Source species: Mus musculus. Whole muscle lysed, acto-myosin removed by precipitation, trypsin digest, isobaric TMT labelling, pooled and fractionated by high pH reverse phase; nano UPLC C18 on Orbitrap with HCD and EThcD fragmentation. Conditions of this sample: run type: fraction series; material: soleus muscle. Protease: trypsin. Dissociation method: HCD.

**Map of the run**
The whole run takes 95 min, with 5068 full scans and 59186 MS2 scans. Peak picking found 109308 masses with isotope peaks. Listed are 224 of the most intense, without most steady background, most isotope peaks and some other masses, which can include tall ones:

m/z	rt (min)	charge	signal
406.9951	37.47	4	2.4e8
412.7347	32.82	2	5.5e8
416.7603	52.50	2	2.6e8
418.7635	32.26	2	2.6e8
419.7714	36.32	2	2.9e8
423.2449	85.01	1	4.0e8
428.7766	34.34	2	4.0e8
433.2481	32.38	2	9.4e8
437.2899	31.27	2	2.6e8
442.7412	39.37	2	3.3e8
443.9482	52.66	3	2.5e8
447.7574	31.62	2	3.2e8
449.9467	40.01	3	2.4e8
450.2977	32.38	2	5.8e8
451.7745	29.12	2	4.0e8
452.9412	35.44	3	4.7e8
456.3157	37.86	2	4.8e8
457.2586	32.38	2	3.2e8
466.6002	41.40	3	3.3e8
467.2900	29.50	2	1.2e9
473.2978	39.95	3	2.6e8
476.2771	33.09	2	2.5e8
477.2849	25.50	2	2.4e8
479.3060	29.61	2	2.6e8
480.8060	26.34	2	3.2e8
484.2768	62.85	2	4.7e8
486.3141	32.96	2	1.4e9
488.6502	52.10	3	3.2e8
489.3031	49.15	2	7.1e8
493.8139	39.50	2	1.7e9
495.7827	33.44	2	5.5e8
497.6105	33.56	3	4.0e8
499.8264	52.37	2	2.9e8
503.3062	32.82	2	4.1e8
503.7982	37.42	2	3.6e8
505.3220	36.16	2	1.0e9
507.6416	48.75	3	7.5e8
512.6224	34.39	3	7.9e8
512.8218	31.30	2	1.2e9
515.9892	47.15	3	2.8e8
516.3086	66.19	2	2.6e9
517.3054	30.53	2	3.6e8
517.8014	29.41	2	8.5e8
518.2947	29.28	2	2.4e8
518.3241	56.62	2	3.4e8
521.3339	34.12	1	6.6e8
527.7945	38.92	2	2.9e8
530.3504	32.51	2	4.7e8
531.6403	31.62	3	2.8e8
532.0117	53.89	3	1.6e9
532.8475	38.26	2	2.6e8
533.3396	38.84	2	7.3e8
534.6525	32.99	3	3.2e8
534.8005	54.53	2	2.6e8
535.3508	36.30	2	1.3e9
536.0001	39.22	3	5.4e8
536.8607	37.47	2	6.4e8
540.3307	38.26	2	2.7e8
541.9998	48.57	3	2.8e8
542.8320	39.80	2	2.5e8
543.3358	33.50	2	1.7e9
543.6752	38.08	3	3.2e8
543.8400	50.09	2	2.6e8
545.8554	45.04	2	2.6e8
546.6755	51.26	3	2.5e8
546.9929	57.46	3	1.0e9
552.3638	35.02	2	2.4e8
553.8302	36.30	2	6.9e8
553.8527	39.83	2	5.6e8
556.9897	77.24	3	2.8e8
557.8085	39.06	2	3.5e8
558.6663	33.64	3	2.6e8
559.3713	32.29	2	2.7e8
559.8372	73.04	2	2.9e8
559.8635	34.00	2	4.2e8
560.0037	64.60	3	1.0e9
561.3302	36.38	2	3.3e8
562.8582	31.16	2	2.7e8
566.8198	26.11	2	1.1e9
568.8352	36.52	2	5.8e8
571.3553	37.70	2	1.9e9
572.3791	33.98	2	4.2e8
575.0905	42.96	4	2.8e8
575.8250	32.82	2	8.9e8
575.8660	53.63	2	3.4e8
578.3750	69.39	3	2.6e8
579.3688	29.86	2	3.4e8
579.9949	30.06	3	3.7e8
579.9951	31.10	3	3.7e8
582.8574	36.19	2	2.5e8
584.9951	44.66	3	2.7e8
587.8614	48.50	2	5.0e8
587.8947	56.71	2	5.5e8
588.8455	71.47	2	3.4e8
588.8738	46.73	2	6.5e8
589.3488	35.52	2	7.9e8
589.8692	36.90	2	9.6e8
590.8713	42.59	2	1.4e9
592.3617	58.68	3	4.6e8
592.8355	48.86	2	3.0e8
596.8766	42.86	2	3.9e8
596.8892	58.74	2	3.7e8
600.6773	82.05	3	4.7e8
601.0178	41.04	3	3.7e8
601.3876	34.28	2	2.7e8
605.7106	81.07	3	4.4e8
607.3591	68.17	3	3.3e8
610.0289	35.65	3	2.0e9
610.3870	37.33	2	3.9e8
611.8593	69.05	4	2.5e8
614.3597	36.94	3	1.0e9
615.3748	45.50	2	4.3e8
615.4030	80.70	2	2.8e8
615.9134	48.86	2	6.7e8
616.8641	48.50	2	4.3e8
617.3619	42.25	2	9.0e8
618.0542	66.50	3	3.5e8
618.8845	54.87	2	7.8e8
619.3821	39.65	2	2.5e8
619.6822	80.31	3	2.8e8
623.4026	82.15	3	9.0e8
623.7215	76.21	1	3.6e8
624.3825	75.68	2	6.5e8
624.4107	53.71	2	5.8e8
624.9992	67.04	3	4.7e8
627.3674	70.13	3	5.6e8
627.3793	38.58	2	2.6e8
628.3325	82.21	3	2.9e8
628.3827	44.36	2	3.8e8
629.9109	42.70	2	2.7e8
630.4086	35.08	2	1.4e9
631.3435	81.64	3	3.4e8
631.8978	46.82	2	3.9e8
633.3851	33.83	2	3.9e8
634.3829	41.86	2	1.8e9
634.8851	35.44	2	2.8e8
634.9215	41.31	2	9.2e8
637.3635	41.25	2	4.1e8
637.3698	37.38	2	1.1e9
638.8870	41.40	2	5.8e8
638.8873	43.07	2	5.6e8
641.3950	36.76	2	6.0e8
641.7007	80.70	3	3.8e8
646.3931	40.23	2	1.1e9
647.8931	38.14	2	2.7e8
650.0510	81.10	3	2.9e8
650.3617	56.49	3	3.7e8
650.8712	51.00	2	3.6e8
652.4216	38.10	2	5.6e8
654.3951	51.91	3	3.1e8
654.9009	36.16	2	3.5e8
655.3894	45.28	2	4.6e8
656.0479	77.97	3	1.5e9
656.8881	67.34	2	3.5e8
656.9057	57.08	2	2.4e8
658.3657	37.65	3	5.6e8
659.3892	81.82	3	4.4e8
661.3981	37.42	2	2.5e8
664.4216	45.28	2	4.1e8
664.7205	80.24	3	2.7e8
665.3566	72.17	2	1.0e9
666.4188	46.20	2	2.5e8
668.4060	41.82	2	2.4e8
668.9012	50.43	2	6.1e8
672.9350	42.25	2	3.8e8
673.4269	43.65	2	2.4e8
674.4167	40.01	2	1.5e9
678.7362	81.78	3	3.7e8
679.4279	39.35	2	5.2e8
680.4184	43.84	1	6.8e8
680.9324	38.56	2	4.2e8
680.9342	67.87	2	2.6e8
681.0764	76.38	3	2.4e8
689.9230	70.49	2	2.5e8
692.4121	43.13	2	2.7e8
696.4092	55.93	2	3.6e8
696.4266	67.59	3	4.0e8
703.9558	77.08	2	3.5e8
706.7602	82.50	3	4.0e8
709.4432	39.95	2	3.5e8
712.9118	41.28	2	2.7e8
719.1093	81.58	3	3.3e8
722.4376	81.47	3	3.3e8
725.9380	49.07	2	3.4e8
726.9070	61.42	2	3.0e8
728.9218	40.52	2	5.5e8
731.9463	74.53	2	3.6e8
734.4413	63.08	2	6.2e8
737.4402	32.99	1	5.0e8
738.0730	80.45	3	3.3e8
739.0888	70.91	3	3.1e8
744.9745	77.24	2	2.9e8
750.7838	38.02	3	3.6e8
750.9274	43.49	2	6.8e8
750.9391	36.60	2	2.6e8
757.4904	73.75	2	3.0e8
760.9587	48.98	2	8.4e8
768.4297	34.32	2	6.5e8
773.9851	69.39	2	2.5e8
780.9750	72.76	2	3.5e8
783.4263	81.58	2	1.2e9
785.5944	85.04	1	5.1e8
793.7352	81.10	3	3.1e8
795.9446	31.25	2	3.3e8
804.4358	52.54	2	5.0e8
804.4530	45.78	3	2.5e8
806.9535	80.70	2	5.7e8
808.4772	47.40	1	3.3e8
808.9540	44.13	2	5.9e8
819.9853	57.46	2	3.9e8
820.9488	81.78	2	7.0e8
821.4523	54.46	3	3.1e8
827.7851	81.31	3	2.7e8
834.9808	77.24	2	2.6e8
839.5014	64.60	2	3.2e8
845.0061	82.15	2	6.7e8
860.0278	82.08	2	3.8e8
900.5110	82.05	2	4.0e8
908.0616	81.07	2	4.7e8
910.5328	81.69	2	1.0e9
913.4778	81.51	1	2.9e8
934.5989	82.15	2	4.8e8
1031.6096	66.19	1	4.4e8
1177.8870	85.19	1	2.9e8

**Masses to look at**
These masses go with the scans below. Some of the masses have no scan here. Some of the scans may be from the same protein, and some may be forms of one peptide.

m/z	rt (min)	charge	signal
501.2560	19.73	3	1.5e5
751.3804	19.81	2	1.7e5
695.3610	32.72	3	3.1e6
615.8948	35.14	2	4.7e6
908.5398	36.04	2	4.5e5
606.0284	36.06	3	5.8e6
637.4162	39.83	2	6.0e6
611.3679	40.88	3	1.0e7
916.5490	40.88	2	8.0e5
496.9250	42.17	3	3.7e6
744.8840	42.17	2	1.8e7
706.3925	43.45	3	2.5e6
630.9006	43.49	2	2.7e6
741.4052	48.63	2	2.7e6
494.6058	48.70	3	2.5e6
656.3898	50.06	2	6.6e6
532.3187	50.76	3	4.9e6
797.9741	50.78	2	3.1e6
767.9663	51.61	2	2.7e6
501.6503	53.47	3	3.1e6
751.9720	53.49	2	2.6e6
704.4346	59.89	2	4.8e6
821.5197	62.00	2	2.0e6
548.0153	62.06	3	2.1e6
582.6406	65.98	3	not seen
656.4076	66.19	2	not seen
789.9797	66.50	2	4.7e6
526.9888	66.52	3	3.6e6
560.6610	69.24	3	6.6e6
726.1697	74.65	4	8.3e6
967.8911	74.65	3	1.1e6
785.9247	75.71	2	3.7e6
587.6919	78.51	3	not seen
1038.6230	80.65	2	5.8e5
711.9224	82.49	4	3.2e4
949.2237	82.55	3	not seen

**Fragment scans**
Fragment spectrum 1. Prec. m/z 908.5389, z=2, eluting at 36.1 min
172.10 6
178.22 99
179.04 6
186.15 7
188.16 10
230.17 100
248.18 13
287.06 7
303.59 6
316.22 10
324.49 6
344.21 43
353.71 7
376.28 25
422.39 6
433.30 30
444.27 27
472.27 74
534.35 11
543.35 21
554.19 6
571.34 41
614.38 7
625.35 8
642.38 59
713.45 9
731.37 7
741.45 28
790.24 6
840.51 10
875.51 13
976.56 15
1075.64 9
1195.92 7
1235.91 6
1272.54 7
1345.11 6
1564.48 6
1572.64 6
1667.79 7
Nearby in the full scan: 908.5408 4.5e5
Best match: [TMT6plex]-NQVAVVTGGGTGIGK[TMT6plex] [0.99]
From: Peroxisomal trans-2-enoyl-CoA reductase (Pecr, Q99MZ7)
Assignments:
376.28	y1
433.30	y2
976.56	y9
344.21	b1
472.27	b2
571.34	b3
642.38	b4
741.45	b5
840.51	b6
625.35	b4-NH3
316.22	a1
444.27	a2
543.35	a3
713.45	a5
230.17	cleaved tag

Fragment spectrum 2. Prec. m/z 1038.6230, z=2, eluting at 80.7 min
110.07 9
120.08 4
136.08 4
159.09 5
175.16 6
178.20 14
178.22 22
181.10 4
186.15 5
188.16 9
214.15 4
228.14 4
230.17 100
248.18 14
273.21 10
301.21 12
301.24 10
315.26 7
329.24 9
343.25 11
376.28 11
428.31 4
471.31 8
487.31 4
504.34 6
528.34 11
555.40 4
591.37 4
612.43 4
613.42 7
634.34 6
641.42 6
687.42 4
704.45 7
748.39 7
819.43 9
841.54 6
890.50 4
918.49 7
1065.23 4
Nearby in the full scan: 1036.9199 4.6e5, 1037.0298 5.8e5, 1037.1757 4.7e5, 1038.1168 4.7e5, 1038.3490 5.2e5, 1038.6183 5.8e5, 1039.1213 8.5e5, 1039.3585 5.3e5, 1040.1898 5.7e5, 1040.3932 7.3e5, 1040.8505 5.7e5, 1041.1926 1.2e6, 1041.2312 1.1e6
Best match: [TMT6plex]-AFGENAVVQLISLQK[TMT6plex] via the M+1 peak [0.99]
From: von Willebrand factor A domain-containing protein 5A (Vwa5a, Q99KC8)
Assignments:
376.28	y1
504.34	y2
704.45	y4
301.21	b1
634.34	b4
748.39	b5
819.43	b6
918.49	b7
487.31	y2-NH3
687.42	y4-NH3
273.21	a1
890.50	a7
120.08	Imm-F
230.17	cleaved tag

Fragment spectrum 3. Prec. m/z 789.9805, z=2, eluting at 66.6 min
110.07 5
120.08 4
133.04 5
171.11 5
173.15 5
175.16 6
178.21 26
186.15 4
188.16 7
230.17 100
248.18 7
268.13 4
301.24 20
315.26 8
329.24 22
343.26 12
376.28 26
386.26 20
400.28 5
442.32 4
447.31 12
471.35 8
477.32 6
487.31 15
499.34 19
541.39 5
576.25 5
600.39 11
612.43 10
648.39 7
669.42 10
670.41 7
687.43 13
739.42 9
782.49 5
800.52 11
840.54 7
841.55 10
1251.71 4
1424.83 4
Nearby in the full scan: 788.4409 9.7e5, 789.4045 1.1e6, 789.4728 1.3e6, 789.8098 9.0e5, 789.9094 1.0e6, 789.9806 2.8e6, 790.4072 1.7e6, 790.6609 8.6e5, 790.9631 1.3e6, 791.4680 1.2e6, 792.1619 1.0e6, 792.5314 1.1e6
Best match: [TMT6plex]-VGLLLDYEAK[TMT6plex] [0.99]
From: SPRY domain-containing protein 4 (Spryd4, Q91WK1)
Assignments:
376.28	y1
447.31	y2
739.42	y4
329.24	b1
386.26	b2
499.34	b3
612.43	b4
840.54	b6
301.24	a1
471.35	a3
230.17	cleaved tag

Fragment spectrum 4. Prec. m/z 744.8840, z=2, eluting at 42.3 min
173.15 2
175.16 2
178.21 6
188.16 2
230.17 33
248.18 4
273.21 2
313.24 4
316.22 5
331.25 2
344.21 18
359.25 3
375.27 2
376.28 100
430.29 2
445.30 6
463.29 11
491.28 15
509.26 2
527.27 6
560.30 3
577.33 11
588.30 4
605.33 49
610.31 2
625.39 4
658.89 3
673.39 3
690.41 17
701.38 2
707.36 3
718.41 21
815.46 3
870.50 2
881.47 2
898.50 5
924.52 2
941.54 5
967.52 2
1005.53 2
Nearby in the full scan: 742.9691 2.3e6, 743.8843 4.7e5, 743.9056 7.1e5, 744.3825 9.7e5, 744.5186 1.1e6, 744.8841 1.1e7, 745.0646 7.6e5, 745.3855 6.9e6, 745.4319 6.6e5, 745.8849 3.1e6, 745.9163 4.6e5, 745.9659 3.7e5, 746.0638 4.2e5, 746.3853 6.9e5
Best match: [TMT6plex]-NFNLPM[Oxidation]C[Trioxidation]K[TMT6plex] [0.90]
From: Succinyl-CoA:3-ketoacid coenzyme A transferase 1, mitochondrial (Oxct1, Q9D0K2)
Assignments:
376.28	y1
527.27	y2
344.21	b1
491.28	b2
605.33	b3
718.41	b4
815.46	b5
359.25	y1-NH3
509.26	y2-H2O
610.31	y3-CH4SO
707.36	y4-CH4SO
588.30	b3-NH3
701.38	b4-NH3
898.50	b6-CH4SO
316.22	a1
463.29	a2
577.33	a3
690.41	a4
230.17	cleaved tag

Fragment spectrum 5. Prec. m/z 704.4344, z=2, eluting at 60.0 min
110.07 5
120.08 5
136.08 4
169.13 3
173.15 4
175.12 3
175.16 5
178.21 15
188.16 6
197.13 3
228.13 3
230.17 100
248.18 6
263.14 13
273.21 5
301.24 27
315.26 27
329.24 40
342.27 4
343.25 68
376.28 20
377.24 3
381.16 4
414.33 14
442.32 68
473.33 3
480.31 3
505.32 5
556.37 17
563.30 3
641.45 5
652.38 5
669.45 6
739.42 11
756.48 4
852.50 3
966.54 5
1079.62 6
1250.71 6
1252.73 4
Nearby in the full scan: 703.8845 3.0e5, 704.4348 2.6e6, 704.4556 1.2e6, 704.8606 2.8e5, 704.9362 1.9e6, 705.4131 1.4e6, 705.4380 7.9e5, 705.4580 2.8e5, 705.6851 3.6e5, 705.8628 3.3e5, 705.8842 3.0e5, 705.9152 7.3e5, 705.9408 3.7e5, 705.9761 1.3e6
Best match: [TMT6plex]-VLNISFEK[TMT6plex] [0.99]
From: Protein phosphatase 1 regulatory subunit 3A (Ppp1r3a, Q99MR9)
Assignments:
376.28	y1
505.32	y2
652.38	y3
739.42	y4
852.50	y5
966.54	y6
1079.62	y7
329.24	b1
442.32	b2
556.37	b3
669.45	b4
756.48	b5
301.24	a1
414.33	a2
641.45	a4
228.13	int. LN
120.08	Imm-F
230.17	cleaved tag

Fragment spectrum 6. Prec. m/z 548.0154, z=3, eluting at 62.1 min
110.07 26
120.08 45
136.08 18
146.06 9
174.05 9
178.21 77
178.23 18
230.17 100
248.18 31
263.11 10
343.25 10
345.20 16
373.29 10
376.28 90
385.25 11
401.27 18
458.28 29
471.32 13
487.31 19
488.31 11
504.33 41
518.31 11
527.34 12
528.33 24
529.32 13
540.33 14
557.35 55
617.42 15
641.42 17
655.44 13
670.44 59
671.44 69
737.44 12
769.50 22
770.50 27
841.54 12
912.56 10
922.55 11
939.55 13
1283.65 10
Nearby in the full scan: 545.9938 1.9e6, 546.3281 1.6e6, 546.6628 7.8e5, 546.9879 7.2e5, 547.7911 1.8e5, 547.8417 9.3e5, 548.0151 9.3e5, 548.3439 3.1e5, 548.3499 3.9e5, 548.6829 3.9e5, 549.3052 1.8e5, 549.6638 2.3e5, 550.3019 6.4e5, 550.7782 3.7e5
Best match: [TMT6plex]-DLVIVAANLQK[TMT6plex] [0.99]
From: Serine/threonine-protein kinase OSR1 (Oxsr1, Q6P9R2)
Assignments:
376.28	y1
504.33	y2
617.42	y3
345.20	b1
458.28	b2
557.35	b3
670.44	b4
769.50	b5
487.31	y2-NH3
230.17	cleaved tag

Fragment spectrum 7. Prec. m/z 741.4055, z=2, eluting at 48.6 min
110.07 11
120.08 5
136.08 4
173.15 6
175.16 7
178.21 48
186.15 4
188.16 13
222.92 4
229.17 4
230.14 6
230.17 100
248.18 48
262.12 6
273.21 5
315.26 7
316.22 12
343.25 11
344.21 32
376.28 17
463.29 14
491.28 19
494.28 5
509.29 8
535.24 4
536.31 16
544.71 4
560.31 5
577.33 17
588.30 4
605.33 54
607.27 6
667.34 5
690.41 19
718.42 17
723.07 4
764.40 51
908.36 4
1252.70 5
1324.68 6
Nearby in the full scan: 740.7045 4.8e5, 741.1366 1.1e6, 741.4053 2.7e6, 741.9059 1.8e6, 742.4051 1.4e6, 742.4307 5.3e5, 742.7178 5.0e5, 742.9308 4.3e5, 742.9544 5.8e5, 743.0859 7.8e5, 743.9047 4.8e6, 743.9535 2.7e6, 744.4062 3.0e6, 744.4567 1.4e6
Relative to scan 4, this peptide measures about 6.96 Da lighter. The peaks in common include that scan's b1, b2, b3, b4 and y1.
Best match: [TMT6plex]-NFNLPMC[Carbamidomethyl]K[TMT6plex] [0.99]
From: Succinyl-CoA:3-ketoacid coenzyme A transferase 1, mitochondrial (Oxct1, Q9D0K2)
Assignments:
376.28	y1
536.31	y2
667.34	y3
764.40	y4
344.21	b1
491.28	b2
605.33	b3
718.42	b4
588.30	b3-NH3
316.22	a1
463.29	a2
577.33	a3
690.41	a4
262.12	int. FN
120.08	Imm-F
230.17	cleaved tag

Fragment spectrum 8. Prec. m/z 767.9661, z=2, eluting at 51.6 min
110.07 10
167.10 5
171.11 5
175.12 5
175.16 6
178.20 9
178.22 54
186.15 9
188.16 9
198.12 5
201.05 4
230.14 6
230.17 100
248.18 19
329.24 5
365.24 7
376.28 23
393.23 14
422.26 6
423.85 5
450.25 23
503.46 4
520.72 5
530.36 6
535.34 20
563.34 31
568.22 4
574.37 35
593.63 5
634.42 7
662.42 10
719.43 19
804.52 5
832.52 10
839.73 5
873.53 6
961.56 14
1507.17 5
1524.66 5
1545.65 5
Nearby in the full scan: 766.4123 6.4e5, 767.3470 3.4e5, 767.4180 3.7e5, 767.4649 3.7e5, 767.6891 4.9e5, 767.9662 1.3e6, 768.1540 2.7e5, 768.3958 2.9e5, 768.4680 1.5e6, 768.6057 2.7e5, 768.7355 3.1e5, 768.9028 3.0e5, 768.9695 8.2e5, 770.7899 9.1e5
Best match: [TMT6plex]-YGLVGLEPTK[TMT6plex] [0.99]
From: SPRY domain-containing protein 4 (Spryd4, Q91WK1)
Assignments:
376.28	y1
574.37	y3
873.53	y6
393.23	b1
450.25	b2
563.34	b3
662.42	b4
719.43	b5
832.52	b6
961.56	b7
365.24	a1
422.26	a2
535.34	a3
634.42	a4
804.52	a6
171.11	int. GL
230.17	cleaved tag

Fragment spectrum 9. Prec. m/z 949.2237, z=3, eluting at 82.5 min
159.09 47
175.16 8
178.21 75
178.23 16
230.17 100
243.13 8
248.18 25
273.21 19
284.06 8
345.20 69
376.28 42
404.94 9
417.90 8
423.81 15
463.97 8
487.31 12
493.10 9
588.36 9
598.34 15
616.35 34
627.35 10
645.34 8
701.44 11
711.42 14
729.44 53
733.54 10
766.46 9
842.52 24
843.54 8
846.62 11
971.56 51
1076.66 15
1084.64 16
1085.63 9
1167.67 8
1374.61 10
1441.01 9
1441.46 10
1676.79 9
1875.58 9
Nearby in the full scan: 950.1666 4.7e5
Best match: [TMT6plex]-N[Deamidated]GLTLIELWEGLTVDDIK[TMT6plex]K[TMT6plex] [0.99]
From: Succinyl-CoA:3-ketoacid coenzyme A transferase 1, mitochondrial (Oxct1, Q9D0K2)
Assignments:
376.28	y1
733.54	y2
846.62	y3
423.81	y3^2+
1076.66	y5
345.20	b1
616.35	b4
729.44	b5
842.52	b6
971.56	b7
1084.64	b8
598.34	b4-H2O
711.42	b5-H2O
487.31	a3
588.36	a4
701.44	a5
159.09	Imm-W
230.17	cleaved tag

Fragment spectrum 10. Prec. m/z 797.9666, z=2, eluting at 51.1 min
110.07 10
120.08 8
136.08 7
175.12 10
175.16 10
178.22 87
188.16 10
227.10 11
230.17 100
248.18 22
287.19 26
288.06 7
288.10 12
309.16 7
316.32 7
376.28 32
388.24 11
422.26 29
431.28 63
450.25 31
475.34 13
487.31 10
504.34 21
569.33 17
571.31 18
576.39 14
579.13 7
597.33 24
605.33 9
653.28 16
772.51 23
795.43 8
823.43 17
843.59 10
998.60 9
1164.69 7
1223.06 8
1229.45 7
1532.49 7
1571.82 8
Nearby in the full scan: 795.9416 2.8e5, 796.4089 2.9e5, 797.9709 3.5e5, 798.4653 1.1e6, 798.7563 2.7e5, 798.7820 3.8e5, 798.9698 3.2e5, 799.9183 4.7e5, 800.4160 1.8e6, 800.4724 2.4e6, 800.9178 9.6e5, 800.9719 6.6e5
Best match: [TMT6plex]-GYFPEPVTVK[TMT6plex] [0.99]
From: Ig gamma-3 chain C region (P03987)
Assignments:
376.28	y1
475.34	y2
576.39	y3
772.51	y5
998.60	y7
287.19	b1
450.25	b2
597.33	b3
422.26	a2
569.33	a3
120.08	Imm-F
136.08	Imm-Y
230.17	cleaved tag

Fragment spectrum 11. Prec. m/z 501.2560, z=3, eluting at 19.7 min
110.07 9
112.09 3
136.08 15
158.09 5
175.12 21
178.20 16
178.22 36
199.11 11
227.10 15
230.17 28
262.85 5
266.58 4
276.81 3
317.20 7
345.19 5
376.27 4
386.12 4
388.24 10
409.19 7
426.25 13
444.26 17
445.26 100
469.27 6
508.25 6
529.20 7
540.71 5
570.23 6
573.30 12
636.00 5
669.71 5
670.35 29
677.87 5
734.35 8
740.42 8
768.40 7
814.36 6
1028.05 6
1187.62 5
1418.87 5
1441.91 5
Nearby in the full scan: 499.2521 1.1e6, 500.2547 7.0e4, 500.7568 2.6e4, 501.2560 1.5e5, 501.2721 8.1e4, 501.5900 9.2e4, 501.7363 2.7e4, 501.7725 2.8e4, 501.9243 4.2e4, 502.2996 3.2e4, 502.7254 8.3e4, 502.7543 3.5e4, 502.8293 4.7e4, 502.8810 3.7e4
Best match: [TMT6plex]-SAGPPEPEVSM[Oxidation]R [0.99]
From: Protein kinase C theta type (Prkcq, Q02111)
Assignments:
175.12	y1
409.19	y3
508.25	y4
734.35	y6
317.20	b1
388.24	b2
445.26	b3
768.40	b6
158.09	y1-NH3
345.19	y3-CH4SO
444.26	y4-CH4SO
573.30	y5-CH4SO
670.35	y6-CH4SO
740.42	a6
112.09	Imm-R-NH3
230.17	cleaved tag

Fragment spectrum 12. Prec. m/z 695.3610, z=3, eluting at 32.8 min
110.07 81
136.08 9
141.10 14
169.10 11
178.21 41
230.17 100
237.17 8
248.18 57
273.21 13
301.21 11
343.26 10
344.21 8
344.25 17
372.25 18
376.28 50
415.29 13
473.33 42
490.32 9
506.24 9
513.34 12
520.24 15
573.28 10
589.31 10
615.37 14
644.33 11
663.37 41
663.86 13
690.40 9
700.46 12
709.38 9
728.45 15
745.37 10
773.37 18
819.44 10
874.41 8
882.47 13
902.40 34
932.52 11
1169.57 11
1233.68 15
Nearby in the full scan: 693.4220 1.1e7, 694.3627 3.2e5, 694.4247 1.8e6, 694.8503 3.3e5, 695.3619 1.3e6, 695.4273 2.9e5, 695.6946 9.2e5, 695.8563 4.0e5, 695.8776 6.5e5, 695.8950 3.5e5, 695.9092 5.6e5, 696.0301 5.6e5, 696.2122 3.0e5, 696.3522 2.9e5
Best match: [TMT6plex]-NDNAEEHLLEAENK[TMT6plex] [0.99]
From: B-cell receptor-associated protein 29 (Bcap29, Q61334)
Assignments:
376.28	y1
490.32	y2
690.40	y4
819.44	y5
932.52	y6
344.21	b1
573.28	b3
644.33	b4
773.37	b5
902.40	b6
520.24	b7^2+
745.37	a5
874.41	a6
110.07	Imm-H
230.17	cleaved tag

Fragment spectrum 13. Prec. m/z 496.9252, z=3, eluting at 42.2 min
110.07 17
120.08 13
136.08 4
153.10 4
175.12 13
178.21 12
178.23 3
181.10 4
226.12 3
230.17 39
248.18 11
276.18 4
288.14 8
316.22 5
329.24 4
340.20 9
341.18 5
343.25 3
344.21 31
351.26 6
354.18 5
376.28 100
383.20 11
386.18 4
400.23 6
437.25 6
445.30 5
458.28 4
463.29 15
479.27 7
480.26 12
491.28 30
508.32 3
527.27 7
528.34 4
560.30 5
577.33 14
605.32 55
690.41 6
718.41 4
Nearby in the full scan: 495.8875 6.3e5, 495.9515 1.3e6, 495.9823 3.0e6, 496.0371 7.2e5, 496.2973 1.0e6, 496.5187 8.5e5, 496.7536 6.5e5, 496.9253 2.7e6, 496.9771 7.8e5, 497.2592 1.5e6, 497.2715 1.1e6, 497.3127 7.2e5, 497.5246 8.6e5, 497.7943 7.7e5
The same neutral mass as scan 4, at another charge and at about the same time. Recurring here: scan 4's b1, b2, b3, b4, y1 and y2.
Best match: [TMT6plex]-NFNLPM[Oxidation]C[Trioxidation]K[TMT6plex] [0.85]
From: Succinyl-CoA:3-ketoacid coenzyme A transferase 1, mitochondrial (Oxct1, Q9D0K2)
Assignments:
376.28	y1
527.27	y2
386.18	y4^2+
344.21	b1
491.28	b2
605.32	b3
718.41	b4
354.18	y4-CH4SO^2+
316.22	a1
463.29	a2
577.33	a3
120.08	Imm-F
230.17	cleaved tag

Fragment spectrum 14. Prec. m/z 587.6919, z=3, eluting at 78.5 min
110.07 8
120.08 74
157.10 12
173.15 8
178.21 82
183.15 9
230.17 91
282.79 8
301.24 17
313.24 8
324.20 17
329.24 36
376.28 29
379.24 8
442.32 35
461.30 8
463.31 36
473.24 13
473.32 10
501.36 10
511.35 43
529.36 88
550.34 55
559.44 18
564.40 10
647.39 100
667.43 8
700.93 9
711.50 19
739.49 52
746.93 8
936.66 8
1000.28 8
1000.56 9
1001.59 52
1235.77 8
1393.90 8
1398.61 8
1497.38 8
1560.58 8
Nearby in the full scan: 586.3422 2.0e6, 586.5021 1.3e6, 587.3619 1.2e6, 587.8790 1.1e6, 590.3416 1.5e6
Best match: [TMT6plex]-VLSPLFDLPSSK[TMT6plex] [0.99]
From: Protein phosphatase 1 regulatory subunit 3A (Ppp1r3a, Q99MR9)
Assignments:
376.28	y1
463.31	y2
550.34	y3
647.39	y4
324.20	y4^2+
329.24	b1
442.32	b2
529.36	b3
739.49	b5
1001.59	b7
511.35	b3-H2O
301.24	a1
501.36	a3
711.50	a5
473.24	int. PLFD
120.08	Imm-F
230.17	cleaved tag

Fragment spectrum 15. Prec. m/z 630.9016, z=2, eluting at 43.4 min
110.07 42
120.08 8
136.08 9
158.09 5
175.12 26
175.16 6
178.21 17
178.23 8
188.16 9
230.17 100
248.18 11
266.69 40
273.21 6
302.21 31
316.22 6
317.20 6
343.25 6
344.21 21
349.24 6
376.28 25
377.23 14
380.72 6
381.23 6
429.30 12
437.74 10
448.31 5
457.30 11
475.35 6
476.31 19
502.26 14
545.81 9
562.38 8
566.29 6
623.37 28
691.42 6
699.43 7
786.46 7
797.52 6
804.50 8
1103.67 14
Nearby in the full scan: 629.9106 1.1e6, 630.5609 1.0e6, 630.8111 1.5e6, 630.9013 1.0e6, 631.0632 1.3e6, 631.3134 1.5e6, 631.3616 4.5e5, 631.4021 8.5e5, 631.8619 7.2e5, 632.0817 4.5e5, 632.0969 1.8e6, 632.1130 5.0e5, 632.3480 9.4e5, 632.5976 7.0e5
Best match: [TMT6plex]-NILESVK[TMT6plex] [0.50]; else [TMT6plex]-NLLESVK[TMT6plex] [0.50]
Leucine and isoleucine cannot be told apart here.
From: Ribosomal protein S6 kinase beta-2 (Rps6kb2, Q9Z1M4) (or a close relative)
Assignments for the leading candidate:
376.28	y1
475.35	y2
562.38	y3
691.42	y4
804.50	y5
344.21	b1
457.30	b2
699.43	b4
786.46	b5
316.22	a1
429.30	a2
230.17	cleaved tag

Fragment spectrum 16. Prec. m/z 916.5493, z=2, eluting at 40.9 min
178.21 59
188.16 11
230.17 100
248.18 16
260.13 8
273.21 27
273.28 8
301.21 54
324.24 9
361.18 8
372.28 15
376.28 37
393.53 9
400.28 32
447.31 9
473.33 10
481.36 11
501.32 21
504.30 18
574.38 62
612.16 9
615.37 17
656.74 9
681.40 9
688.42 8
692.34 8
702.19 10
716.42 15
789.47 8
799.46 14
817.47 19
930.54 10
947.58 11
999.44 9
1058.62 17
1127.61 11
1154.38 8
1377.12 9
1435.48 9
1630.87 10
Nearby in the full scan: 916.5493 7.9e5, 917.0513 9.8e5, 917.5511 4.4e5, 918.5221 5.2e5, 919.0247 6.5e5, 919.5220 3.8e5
Best match: [TMT6plex]-AVTNTTLQSIPTK[TMT6plex] [0.99]
From: Protein phosphatase 1 regulatory subunit 3A (Ppp1r3a, Q99MR9)
Assignments:
376.28	y1
574.38	y3
301.21	b1
400.28	b2
501.32	b3
615.37	b4
716.42	b5
817.47	b6
930.54	b7
1058.62	b8
799.46	b6-H2O
1127.61	b9-H2O
273.21	a1
372.28	a2
473.33	a3
789.47	a6
230.17	cleaved tag

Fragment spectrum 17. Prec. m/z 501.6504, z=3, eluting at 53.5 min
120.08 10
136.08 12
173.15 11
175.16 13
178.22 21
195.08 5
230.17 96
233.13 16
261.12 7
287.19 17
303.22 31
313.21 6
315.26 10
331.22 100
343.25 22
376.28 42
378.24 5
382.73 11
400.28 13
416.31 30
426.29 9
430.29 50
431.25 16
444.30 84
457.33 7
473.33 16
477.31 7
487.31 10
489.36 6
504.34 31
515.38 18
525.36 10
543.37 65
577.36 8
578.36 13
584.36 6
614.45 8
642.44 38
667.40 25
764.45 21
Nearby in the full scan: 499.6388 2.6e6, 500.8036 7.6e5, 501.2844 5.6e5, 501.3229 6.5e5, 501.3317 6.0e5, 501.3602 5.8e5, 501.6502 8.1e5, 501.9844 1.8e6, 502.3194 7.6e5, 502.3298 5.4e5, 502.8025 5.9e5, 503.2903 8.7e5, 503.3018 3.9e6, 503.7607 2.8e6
Best match: [TMT6plex]-ISLVPPYQK[TMT6plex] [0.99]
From: Protein phosphatase 1 regulatory subunit 3A (Ppp1r3a, Q99MR9)
Assignments:
376.28	y1
504.34	y2
667.40	y3
764.45	y4
382.73	y4^2+
343.25	b1
430.29	b2
543.37	b3
642.44	b4
487.31	y2-NH3
525.36	b3-H2O
315.26	a1
515.38	a3
614.45	a4
233.13	int. PY-CO
261.12	int. PY
136.08	Imm-Y
230.17	cleaved tag

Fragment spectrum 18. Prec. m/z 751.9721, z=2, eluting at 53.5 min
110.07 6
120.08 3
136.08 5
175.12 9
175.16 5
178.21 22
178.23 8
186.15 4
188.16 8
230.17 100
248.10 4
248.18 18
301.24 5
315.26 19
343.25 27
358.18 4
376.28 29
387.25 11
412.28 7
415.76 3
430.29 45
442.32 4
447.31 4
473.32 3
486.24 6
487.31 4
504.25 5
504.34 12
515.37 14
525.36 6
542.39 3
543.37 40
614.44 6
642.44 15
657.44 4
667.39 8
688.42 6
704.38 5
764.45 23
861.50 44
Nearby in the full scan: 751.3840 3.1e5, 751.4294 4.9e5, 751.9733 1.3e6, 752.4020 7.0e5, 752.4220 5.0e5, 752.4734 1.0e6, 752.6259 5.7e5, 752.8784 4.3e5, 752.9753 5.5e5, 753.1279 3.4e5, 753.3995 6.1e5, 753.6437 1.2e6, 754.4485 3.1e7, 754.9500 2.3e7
Same neutral mass as scan 17, at another charge and at about the same time. Shared peaks include that scan's b1, b2, b3, b4, y1, y2, y3 and y4.
Best match: [TMT6plex]-ISLVPPYQK[TMT6plex] [0.99]
From: Protein phosphatase 1 regulatory subunit 3A (Ppp1r3a, Q99MR9)
Assignments:
376.28	y1
504.34	y2
667.39	y3
764.45	y4
861.50	y5
343.25	b1
430.29	b2
543.37	b3
642.44	b4
487.31	y2-NH3
412.28	b2-H2O
525.36	b3-H2O
315.26	a1
515.37	a3
614.44	a4
358.18	int. PPY
486.24	int. PPYQ
136.08	Imm-Y
230.17	cleaved tag

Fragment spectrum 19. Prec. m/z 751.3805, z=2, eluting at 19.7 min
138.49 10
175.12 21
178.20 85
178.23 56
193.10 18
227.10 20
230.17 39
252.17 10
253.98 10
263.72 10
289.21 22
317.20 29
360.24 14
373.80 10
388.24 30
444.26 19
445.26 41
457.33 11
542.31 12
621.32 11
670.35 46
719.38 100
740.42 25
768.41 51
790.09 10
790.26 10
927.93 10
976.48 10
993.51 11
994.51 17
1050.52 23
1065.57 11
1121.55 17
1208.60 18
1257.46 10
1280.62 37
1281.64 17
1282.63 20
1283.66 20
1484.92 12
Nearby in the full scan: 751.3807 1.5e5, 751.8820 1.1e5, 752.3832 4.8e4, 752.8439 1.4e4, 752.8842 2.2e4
Same neutral mass as scan 11, in a different charge state and at about the same time. Recurring here: that scan's b1, b2, b3, b6 and y1.
Best match: [TMT6plex]-SAGPPEPEVSM[Oxidation]R [0.99]
From: Protein kinase C theta type (Prkcq, Q02111)
Assignments:
175.12	y1
317.20	b1
388.24	b2
445.26	b3
542.31	b4
768.41	b6
994.51	b8
993.51	y9-CH4SO
1050.52	y10-CH4SO
289.21	a1
360.24	a2
740.42	a6
719.38	parent-CH4SO^2+
230.17	cleaved tag

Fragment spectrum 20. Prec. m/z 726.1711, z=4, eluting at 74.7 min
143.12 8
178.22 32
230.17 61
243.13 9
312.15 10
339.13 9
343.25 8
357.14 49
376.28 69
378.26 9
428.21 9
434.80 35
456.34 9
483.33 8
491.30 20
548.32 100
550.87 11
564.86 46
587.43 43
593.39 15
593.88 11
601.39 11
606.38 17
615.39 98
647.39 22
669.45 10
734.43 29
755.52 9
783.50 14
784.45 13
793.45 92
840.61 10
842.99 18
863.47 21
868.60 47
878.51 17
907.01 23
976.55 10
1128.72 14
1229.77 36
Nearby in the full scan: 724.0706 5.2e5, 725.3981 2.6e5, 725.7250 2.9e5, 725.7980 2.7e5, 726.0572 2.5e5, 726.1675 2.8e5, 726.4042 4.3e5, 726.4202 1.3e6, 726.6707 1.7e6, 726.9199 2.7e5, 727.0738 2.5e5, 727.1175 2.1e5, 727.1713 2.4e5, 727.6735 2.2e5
Best match: [TMT6plex]-K[TMT6plex]PALPYTPGSDVAGIIESVGDK[TMT6plex] [0.99]
From: Quinone oxidoreductase (Cryz, P47199)
Assignments:
376.28	y1
491.30	y2
548.32	y3
647.39	y4
734.43	y5
863.47	y6
976.55	y7
587.43	b1
755.52	b3
378.26	b3^2+
868.60	b4
434.80	b4^2+
483.33	b5^2+
1128.72	b6
564.86	b6^2+
1229.77	b7
615.39	b7^2+
793.45	b11^2+
842.99	b12^2+
878.51	b13^2+
907.01	b14^2+
606.38	b7-H2O^2+
784.45	b11-H2O^2+
840.61	a4
243.13	int. IE
357.14	int. PGSD
230.17	cleaved tag

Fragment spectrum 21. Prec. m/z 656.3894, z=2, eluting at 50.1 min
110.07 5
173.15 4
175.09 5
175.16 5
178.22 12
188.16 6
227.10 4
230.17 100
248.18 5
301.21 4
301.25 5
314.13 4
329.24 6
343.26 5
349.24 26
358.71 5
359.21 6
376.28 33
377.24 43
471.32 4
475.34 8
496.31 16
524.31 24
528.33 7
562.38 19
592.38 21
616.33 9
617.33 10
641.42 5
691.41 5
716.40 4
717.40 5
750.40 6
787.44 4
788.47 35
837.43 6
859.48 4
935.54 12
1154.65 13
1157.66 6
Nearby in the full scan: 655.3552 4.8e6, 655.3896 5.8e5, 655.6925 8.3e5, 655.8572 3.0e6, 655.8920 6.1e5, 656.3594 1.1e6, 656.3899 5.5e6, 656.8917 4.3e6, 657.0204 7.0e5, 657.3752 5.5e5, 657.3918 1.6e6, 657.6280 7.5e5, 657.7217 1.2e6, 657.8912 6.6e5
Best match: [TMT6plex]-FFPESVK[TMT6plex] [0.99]
From: von Willebrand factor A domain-containing protein 5A (Vwa5a, Q99KC8)
Assignments:
376.28	y1
475.34	y2
562.38	y3
691.41	y4
788.47	y5
935.54	y6
377.24	b1
524.31	b2
750.40	b4
837.43	b5
349.24	a1
496.31	a2
227.10	int. PE
314.13	int. PES
230.17	cleaved tag

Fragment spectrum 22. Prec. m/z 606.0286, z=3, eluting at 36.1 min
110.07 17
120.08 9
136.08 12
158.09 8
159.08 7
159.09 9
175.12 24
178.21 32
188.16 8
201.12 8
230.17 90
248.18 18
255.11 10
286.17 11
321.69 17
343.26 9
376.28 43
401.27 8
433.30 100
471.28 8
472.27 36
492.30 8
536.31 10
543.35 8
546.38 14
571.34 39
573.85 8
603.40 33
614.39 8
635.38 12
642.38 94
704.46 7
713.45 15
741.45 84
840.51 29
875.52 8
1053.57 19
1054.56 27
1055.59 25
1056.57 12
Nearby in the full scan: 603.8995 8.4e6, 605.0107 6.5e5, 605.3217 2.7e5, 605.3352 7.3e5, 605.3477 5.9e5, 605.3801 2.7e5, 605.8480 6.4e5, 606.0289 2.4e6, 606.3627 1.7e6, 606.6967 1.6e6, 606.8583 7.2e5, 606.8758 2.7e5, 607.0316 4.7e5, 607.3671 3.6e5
The same neutral mass as scan 1, at another charge and at about the same time. Recurring here: that scan's b2, b3, b4, b5, b6, y1 and y2.
Best match: [TMT6plex]-NQVAVVTGGGTGIGK[TMT6plex] [0.99]
From: Peroxisomal trans-2-enoyl-CoA reductase (Pecr, Q99MZ7)
Assignments:
376.28	y1
433.30	y2
546.38	y3
603.40	y4
704.46	y5
875.52	y8
472.27	b2
571.34	b3
642.38	b4
741.45	b5
840.51	b6
1055.59	b9
543.35	a3
614.39	a4
713.45	a5
159.08	int. TG
201.12	int. VT
230.17	cleaved tag

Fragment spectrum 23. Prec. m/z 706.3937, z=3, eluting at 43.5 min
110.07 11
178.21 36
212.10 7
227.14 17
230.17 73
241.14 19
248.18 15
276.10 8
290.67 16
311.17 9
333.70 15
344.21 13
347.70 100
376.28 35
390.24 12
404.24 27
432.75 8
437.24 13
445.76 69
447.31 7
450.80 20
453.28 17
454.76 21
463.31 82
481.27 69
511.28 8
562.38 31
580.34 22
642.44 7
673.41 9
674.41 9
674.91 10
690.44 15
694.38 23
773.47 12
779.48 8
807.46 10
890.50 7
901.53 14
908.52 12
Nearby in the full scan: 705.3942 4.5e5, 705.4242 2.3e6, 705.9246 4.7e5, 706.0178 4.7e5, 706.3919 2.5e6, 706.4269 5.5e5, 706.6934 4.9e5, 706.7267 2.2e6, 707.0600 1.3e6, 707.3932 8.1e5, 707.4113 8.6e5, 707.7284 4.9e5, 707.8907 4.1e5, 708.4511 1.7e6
Best match: [TMT6plex]-GGHVNLTM[Oxidation]LGAMQVSK[TMT6plex] [0.99]
From: Succinyl-CoA:3-ketoacid coenzyme A transferase 1, mitochondrial (Oxct1, Q9D0K2)
Assignments:
376.28	y1
463.31	y2
562.38	y3
690.44	y4
344.21	b2
481.27	b3
241.14	b3^2+
580.34	b4
290.67	b4^2+
694.38	b5
347.70	b5^2+
807.46	b6
404.24	b6^2+
908.52	b7
454.76	b7^2+
673.41	y4-NH3
890.50	b7-H2O
445.76	b7-H2O^2+
453.28	a3
779.48	a6
110.07	Imm-H
230.17	cleaved tag

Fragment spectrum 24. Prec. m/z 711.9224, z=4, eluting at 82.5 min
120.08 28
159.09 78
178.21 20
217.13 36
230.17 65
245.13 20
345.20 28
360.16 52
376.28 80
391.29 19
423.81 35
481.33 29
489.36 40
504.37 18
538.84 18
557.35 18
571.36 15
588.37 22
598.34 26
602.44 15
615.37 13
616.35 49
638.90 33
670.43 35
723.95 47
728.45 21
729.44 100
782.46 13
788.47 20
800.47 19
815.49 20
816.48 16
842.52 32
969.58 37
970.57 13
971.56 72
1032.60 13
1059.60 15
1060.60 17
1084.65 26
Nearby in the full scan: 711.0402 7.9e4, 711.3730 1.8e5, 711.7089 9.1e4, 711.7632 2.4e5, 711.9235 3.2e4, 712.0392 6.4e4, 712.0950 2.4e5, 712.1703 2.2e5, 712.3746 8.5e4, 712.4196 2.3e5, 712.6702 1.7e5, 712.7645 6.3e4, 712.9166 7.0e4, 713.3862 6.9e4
Relative to scan 9, this peptide measures about 0.99 Da lighter. The peaks in common include scan 9's y1 and y3^2+. Moved by the same mass: that scan's b4 to 615.37, b5 to 728.45, b7 to 970.57.
Best match: [TMT6plex]-NGLTLIELWEGLTVDDIK[TMT6plex]K[TMT6plex] [0.98]
From: Succinyl-CoA:3-ketoacid coenzyme A transferase 1, mitochondrial (Oxct1, Q9D0K2)
Assignments:
376.28	y1
423.81	y3^2+
481.33	y4^2+
538.84	y5^2+
588.37	y6^2+
638.90	y7^2+
723.95	y9^2+
788.47	y10^2+
815.49	y17^3+
615.37	b4
728.45	b5
970.57	b7
598.34	b4-NH3
159.09	Imm-W
230.17	cleaved tag

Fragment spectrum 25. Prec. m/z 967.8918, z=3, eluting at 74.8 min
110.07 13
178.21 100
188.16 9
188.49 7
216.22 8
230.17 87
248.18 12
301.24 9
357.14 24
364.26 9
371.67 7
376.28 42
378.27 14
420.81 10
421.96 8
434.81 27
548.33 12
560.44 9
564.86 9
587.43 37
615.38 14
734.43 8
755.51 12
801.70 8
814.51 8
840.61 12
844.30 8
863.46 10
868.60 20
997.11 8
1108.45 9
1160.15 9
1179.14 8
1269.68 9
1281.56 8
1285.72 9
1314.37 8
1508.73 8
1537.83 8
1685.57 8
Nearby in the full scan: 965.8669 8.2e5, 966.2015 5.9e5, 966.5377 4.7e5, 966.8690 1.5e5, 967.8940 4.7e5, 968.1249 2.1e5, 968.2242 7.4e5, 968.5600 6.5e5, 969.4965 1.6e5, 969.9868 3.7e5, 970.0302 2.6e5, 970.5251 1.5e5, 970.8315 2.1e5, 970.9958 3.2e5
Same neutral mass as scan 20, at another charge and at about the same time. Shared peaks include that scan's b4, b4^2+, b6^2+, b7^2+, y1, y3, y5 and y6.
Best match: [TMT6plex]-K[TMT6plex]PALPYTPGSDVAGIIESVGDK[TMT6plex] [0.90]
From: Quinone oxidoreductase (Cryz, P47199)
Assignments:
376.28	y1
548.33	y3
734.43	y5
863.46	y6
587.43	b1
755.51	b3
378.27	b3^2+
868.60	b4
434.81	b4^2+
564.86	b6^2+
615.38	b7^2+
840.61	a4
357.14	int. PGSD
230.17	cleaved tag

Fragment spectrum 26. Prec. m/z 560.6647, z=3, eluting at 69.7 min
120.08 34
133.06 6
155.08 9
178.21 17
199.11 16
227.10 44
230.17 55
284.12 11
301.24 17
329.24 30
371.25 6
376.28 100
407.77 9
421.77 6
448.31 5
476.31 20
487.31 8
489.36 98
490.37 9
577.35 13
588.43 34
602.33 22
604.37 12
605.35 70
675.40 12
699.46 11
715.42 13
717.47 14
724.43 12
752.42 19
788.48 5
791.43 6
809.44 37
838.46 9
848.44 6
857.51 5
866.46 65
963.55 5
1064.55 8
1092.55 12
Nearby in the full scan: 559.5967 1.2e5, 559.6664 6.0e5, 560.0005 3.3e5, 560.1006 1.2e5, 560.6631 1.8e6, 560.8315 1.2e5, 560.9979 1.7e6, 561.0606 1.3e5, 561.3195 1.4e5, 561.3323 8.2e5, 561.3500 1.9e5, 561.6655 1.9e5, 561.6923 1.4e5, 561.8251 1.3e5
Best match: [TMT6plex]-VFEFGGPEVLK[TMT6plex] [0.99]
From: Quinone oxidoreductase (Cryz, P47199)
Assignments:
376.28	y1
489.36	y2
588.43	y3
717.47	y4
407.77	y5^2+
329.24	b1
476.31	b2
605.35	b3
752.42	b4
809.44	b5
866.46	b6
1092.55	b8
699.46	y4-H2O
791.43	b5-H2O
848.44	b6-H2O
301.24	a1
448.31	a2
577.35	a3
724.43	a4
155.08	int. GP
199.11	int. PE-CO
227.10	int. PE
284.12	int. GPE
120.08	Imm-F
230.17	cleaved tag

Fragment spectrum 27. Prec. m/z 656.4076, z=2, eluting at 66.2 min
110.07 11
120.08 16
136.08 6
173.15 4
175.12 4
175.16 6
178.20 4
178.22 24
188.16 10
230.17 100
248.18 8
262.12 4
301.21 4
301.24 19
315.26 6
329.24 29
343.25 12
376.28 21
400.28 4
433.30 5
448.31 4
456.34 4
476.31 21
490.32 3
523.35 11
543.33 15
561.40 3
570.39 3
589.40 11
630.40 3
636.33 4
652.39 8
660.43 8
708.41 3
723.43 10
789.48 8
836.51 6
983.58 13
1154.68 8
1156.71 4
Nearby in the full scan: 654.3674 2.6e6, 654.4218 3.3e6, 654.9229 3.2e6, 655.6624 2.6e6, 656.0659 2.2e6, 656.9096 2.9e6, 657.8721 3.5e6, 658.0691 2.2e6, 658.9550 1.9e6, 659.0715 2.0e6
Best match: [TMT6plex]-VFLAEFK[TMT6plex] [0.99]
From: Protein kinase C theta type (Prkcq, Q02111)
Assignments:
376.28	y1
523.35	y2
652.39	y3
723.43	y4
836.51	y5
983.58	y6
329.24	b1
476.31	b2
589.40	b3
660.43	b4
789.48	b5
301.24	a1
448.31	a2
561.40	a3
120.08	Imm-F
230.17	cleaved tag

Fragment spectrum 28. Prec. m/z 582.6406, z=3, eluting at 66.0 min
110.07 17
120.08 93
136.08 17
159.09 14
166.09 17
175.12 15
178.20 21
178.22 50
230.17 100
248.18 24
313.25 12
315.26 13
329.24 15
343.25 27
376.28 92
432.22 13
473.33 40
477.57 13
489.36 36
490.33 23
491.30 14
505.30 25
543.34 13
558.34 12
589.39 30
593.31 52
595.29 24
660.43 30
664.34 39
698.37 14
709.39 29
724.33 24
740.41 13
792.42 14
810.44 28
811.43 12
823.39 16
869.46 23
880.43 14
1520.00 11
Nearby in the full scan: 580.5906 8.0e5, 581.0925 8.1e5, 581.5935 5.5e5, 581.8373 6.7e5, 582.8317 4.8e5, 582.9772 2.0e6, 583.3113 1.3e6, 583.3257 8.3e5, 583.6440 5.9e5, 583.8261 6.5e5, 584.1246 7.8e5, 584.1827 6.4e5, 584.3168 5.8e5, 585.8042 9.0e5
Best match: [TMT6plex]-AGFFGTIVEYGAER [0.99]
From: DnaJ homolog subfamily C member 11 (Dnajc11, Q5U458)
Assignments:
175.12	y1
432.22	y4
595.29	y5
724.33	y6
823.39	y7
505.30	b3
709.39	b5
810.44	b6
792.42	b6-H2O
120.08	Imm-F
136.08	Imm-Y
230.17	cleaved tag

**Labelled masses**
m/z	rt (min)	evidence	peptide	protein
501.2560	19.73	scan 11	[TMT6plex]-SAGPPEPEVSM[Oxidation]R	Prkcq
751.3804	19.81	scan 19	[TMT6plex]-SAGPPEPEVSM[Oxidation]R	Prkcq
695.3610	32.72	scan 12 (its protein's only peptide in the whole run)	[TMT6plex]-NDNAEEHLLEAENK[TMT6plex]	Bcap29 (rests on one peptide)
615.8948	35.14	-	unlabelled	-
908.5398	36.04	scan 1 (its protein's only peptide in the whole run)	[TMT6plex]-NQVAVVTGGGTGIGK[TMT6plex]	Pecr (rests on one peptide)
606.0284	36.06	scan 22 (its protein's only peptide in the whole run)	[TMT6plex]-NQVAVVTGGGTGIGK[TMT6plex]	Pecr (rests on one peptide)
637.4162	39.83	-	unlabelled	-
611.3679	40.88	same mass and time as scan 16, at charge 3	[TMT6plex]-AVTNTTLQSIPTK[TMT6plex]	Ppp1r3a
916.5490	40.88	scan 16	[TMT6plex]-AVTNTTLQSIPTK[TMT6plex]	Ppp1r3a
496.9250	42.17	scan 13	[TMT6plex]-NFNLPM[Oxidation]C[Trioxidation]K[TMT6plex]	Oxct1
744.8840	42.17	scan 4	[TMT6plex]-NFNLPM[Oxidation]C[Trioxidation]K[TMT6plex]	Oxct1
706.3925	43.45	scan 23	[TMT6plex]-GGHVNLTM[Oxidation]LGAMQVSK[TMT6plex]	Oxct1
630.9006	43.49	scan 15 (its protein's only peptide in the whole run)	[TMT6plex]-NILESVK[TMT6plex] (I or L uncertain)	Rps6kb2 (or a close relative) (rests on one peptide)
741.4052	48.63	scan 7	[TMT6plex]-NFNLPMC[Carbamidomethyl]K[TMT6plex]	Oxct1
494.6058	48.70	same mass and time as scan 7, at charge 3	[TMT6plex]-NFNLPMC[Carbamidomethyl]K[TMT6plex]	Oxct1
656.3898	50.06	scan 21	[TMT6plex]-FFPESVK[TMT6plex]	Vwa5a
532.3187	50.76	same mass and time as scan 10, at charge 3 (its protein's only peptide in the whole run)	[TMT6plex]-GYFPEPVTVK[TMT6plex]	Ig gamma-3 chain C region (P03987) (rests on one peptide)
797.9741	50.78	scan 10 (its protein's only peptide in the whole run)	[TMT6plex]-GYFPEPVTVK[TMT6plex]	Ig gamma-3 chain C region (P03987) (rests on one peptide)
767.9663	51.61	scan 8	[TMT6plex]-YGLVGLEPTK[TMT6plex]	Spryd4
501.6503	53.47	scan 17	[TMT6plex]-ISLVPPYQK[TMT6plex]	Ppp1r3a
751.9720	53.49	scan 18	[TMT6plex]-ISLVPPYQK[TMT6plex]	Ppp1r3a
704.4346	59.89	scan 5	[TMT6plex]-VLNISFEK[TMT6plex]	Ppp1r3a
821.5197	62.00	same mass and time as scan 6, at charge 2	[TMT6plex]-DLVIVAANLQK[TMT6plex]	Oxsr1
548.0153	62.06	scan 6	[TMT6plex]-DLVIVAANLQK[TMT6plex]	Oxsr1
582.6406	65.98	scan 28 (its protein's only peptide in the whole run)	[TMT6plex]-AGFFGTIVEYGAER	Dnajc11 (rests on one peptide)
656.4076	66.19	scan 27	[TMT6plex]-VFLAEFK[TMT6plex]	Prkcq
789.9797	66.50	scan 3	[TMT6plex]-VGLLLDYEAK[TMT6plex]	Spryd4
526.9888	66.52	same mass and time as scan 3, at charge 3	[TMT6plex]-VGLLLDYEAK[TMT6plex]	Spryd4
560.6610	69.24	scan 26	[TMT6plex]-VFEFGGPEVLK[TMT6plex]	Cryz
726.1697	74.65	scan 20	[TMT6plex]-K[TMT6plex]PALPYTPGSDVAGIIESVGDK[TMT6plex]	Cryz
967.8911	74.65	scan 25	[TMT6plex]-K[TMT6plex]PALPYTPGSDVAGIIESVGDK[TMT6plex]	Cryz
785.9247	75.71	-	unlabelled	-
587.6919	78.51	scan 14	[TMT6plex]-VLSPLFDLPSSK[TMT6plex]	Ppp1r3a
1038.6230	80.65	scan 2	[TMT6plex]-AFGENAVVQLISLQK[TMT6plex] via the M+1 peak	Vwa5a
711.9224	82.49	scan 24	[TMT6plex]-NGLTLIELWEGLTVDDIK[TMT6plex]K[TMT6plex]	Oxct1
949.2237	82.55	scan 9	[TMT6plex]-N[Deamidated]GLTLIELWEGLTVDDIK[TMT6plex]K[TMT6plex]	Oxct1

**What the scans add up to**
- Scans 2 and 21: 2 peptides of von Willebrand factor A domain-containing protein 5A (Vwa5a, Q99KC8). These scans cover residues 338-344 and 682-696 of its 793 residues.
- Scans 3 and 8: 2 peptides of SPRY domain-containing protein 4 (Spryd4, Q91WK1). These scans cover residues 54-63 and 151-160 of its 207 residues.
- Scans 4, 7, 9, 13, 23 and 24: 3 peptides of Succinyl-CoA:3-ketoacid coenzyme A transferase 1, mitochondrial (Oxct1, Q9D0K2). These scans cover residues 229-236, 391-406 and 482-500 of its 520 residues.
- Scans 5, 14, 16, 17 and 18: 4 peptides of Protein phosphatase 1 regulatory subunit 3A (Ppp1r3a, Q99MR9). These scans cover residues 107-118, 149-156, 193-201 and 909-921 of its 1089 residues.
- Scans 11, 19 and 27: 2 peptides of Protein kinase C theta type (Prkcq, Q02111). These scans cover residues 356-367 and 394-400 of its 707 residues.
- Scans 20, 25 and 26: 2 peptides of Quinone oxidoreductase (Cryz, P47199). These scans cover residues 13-23 and 62-83 of its 331 residues.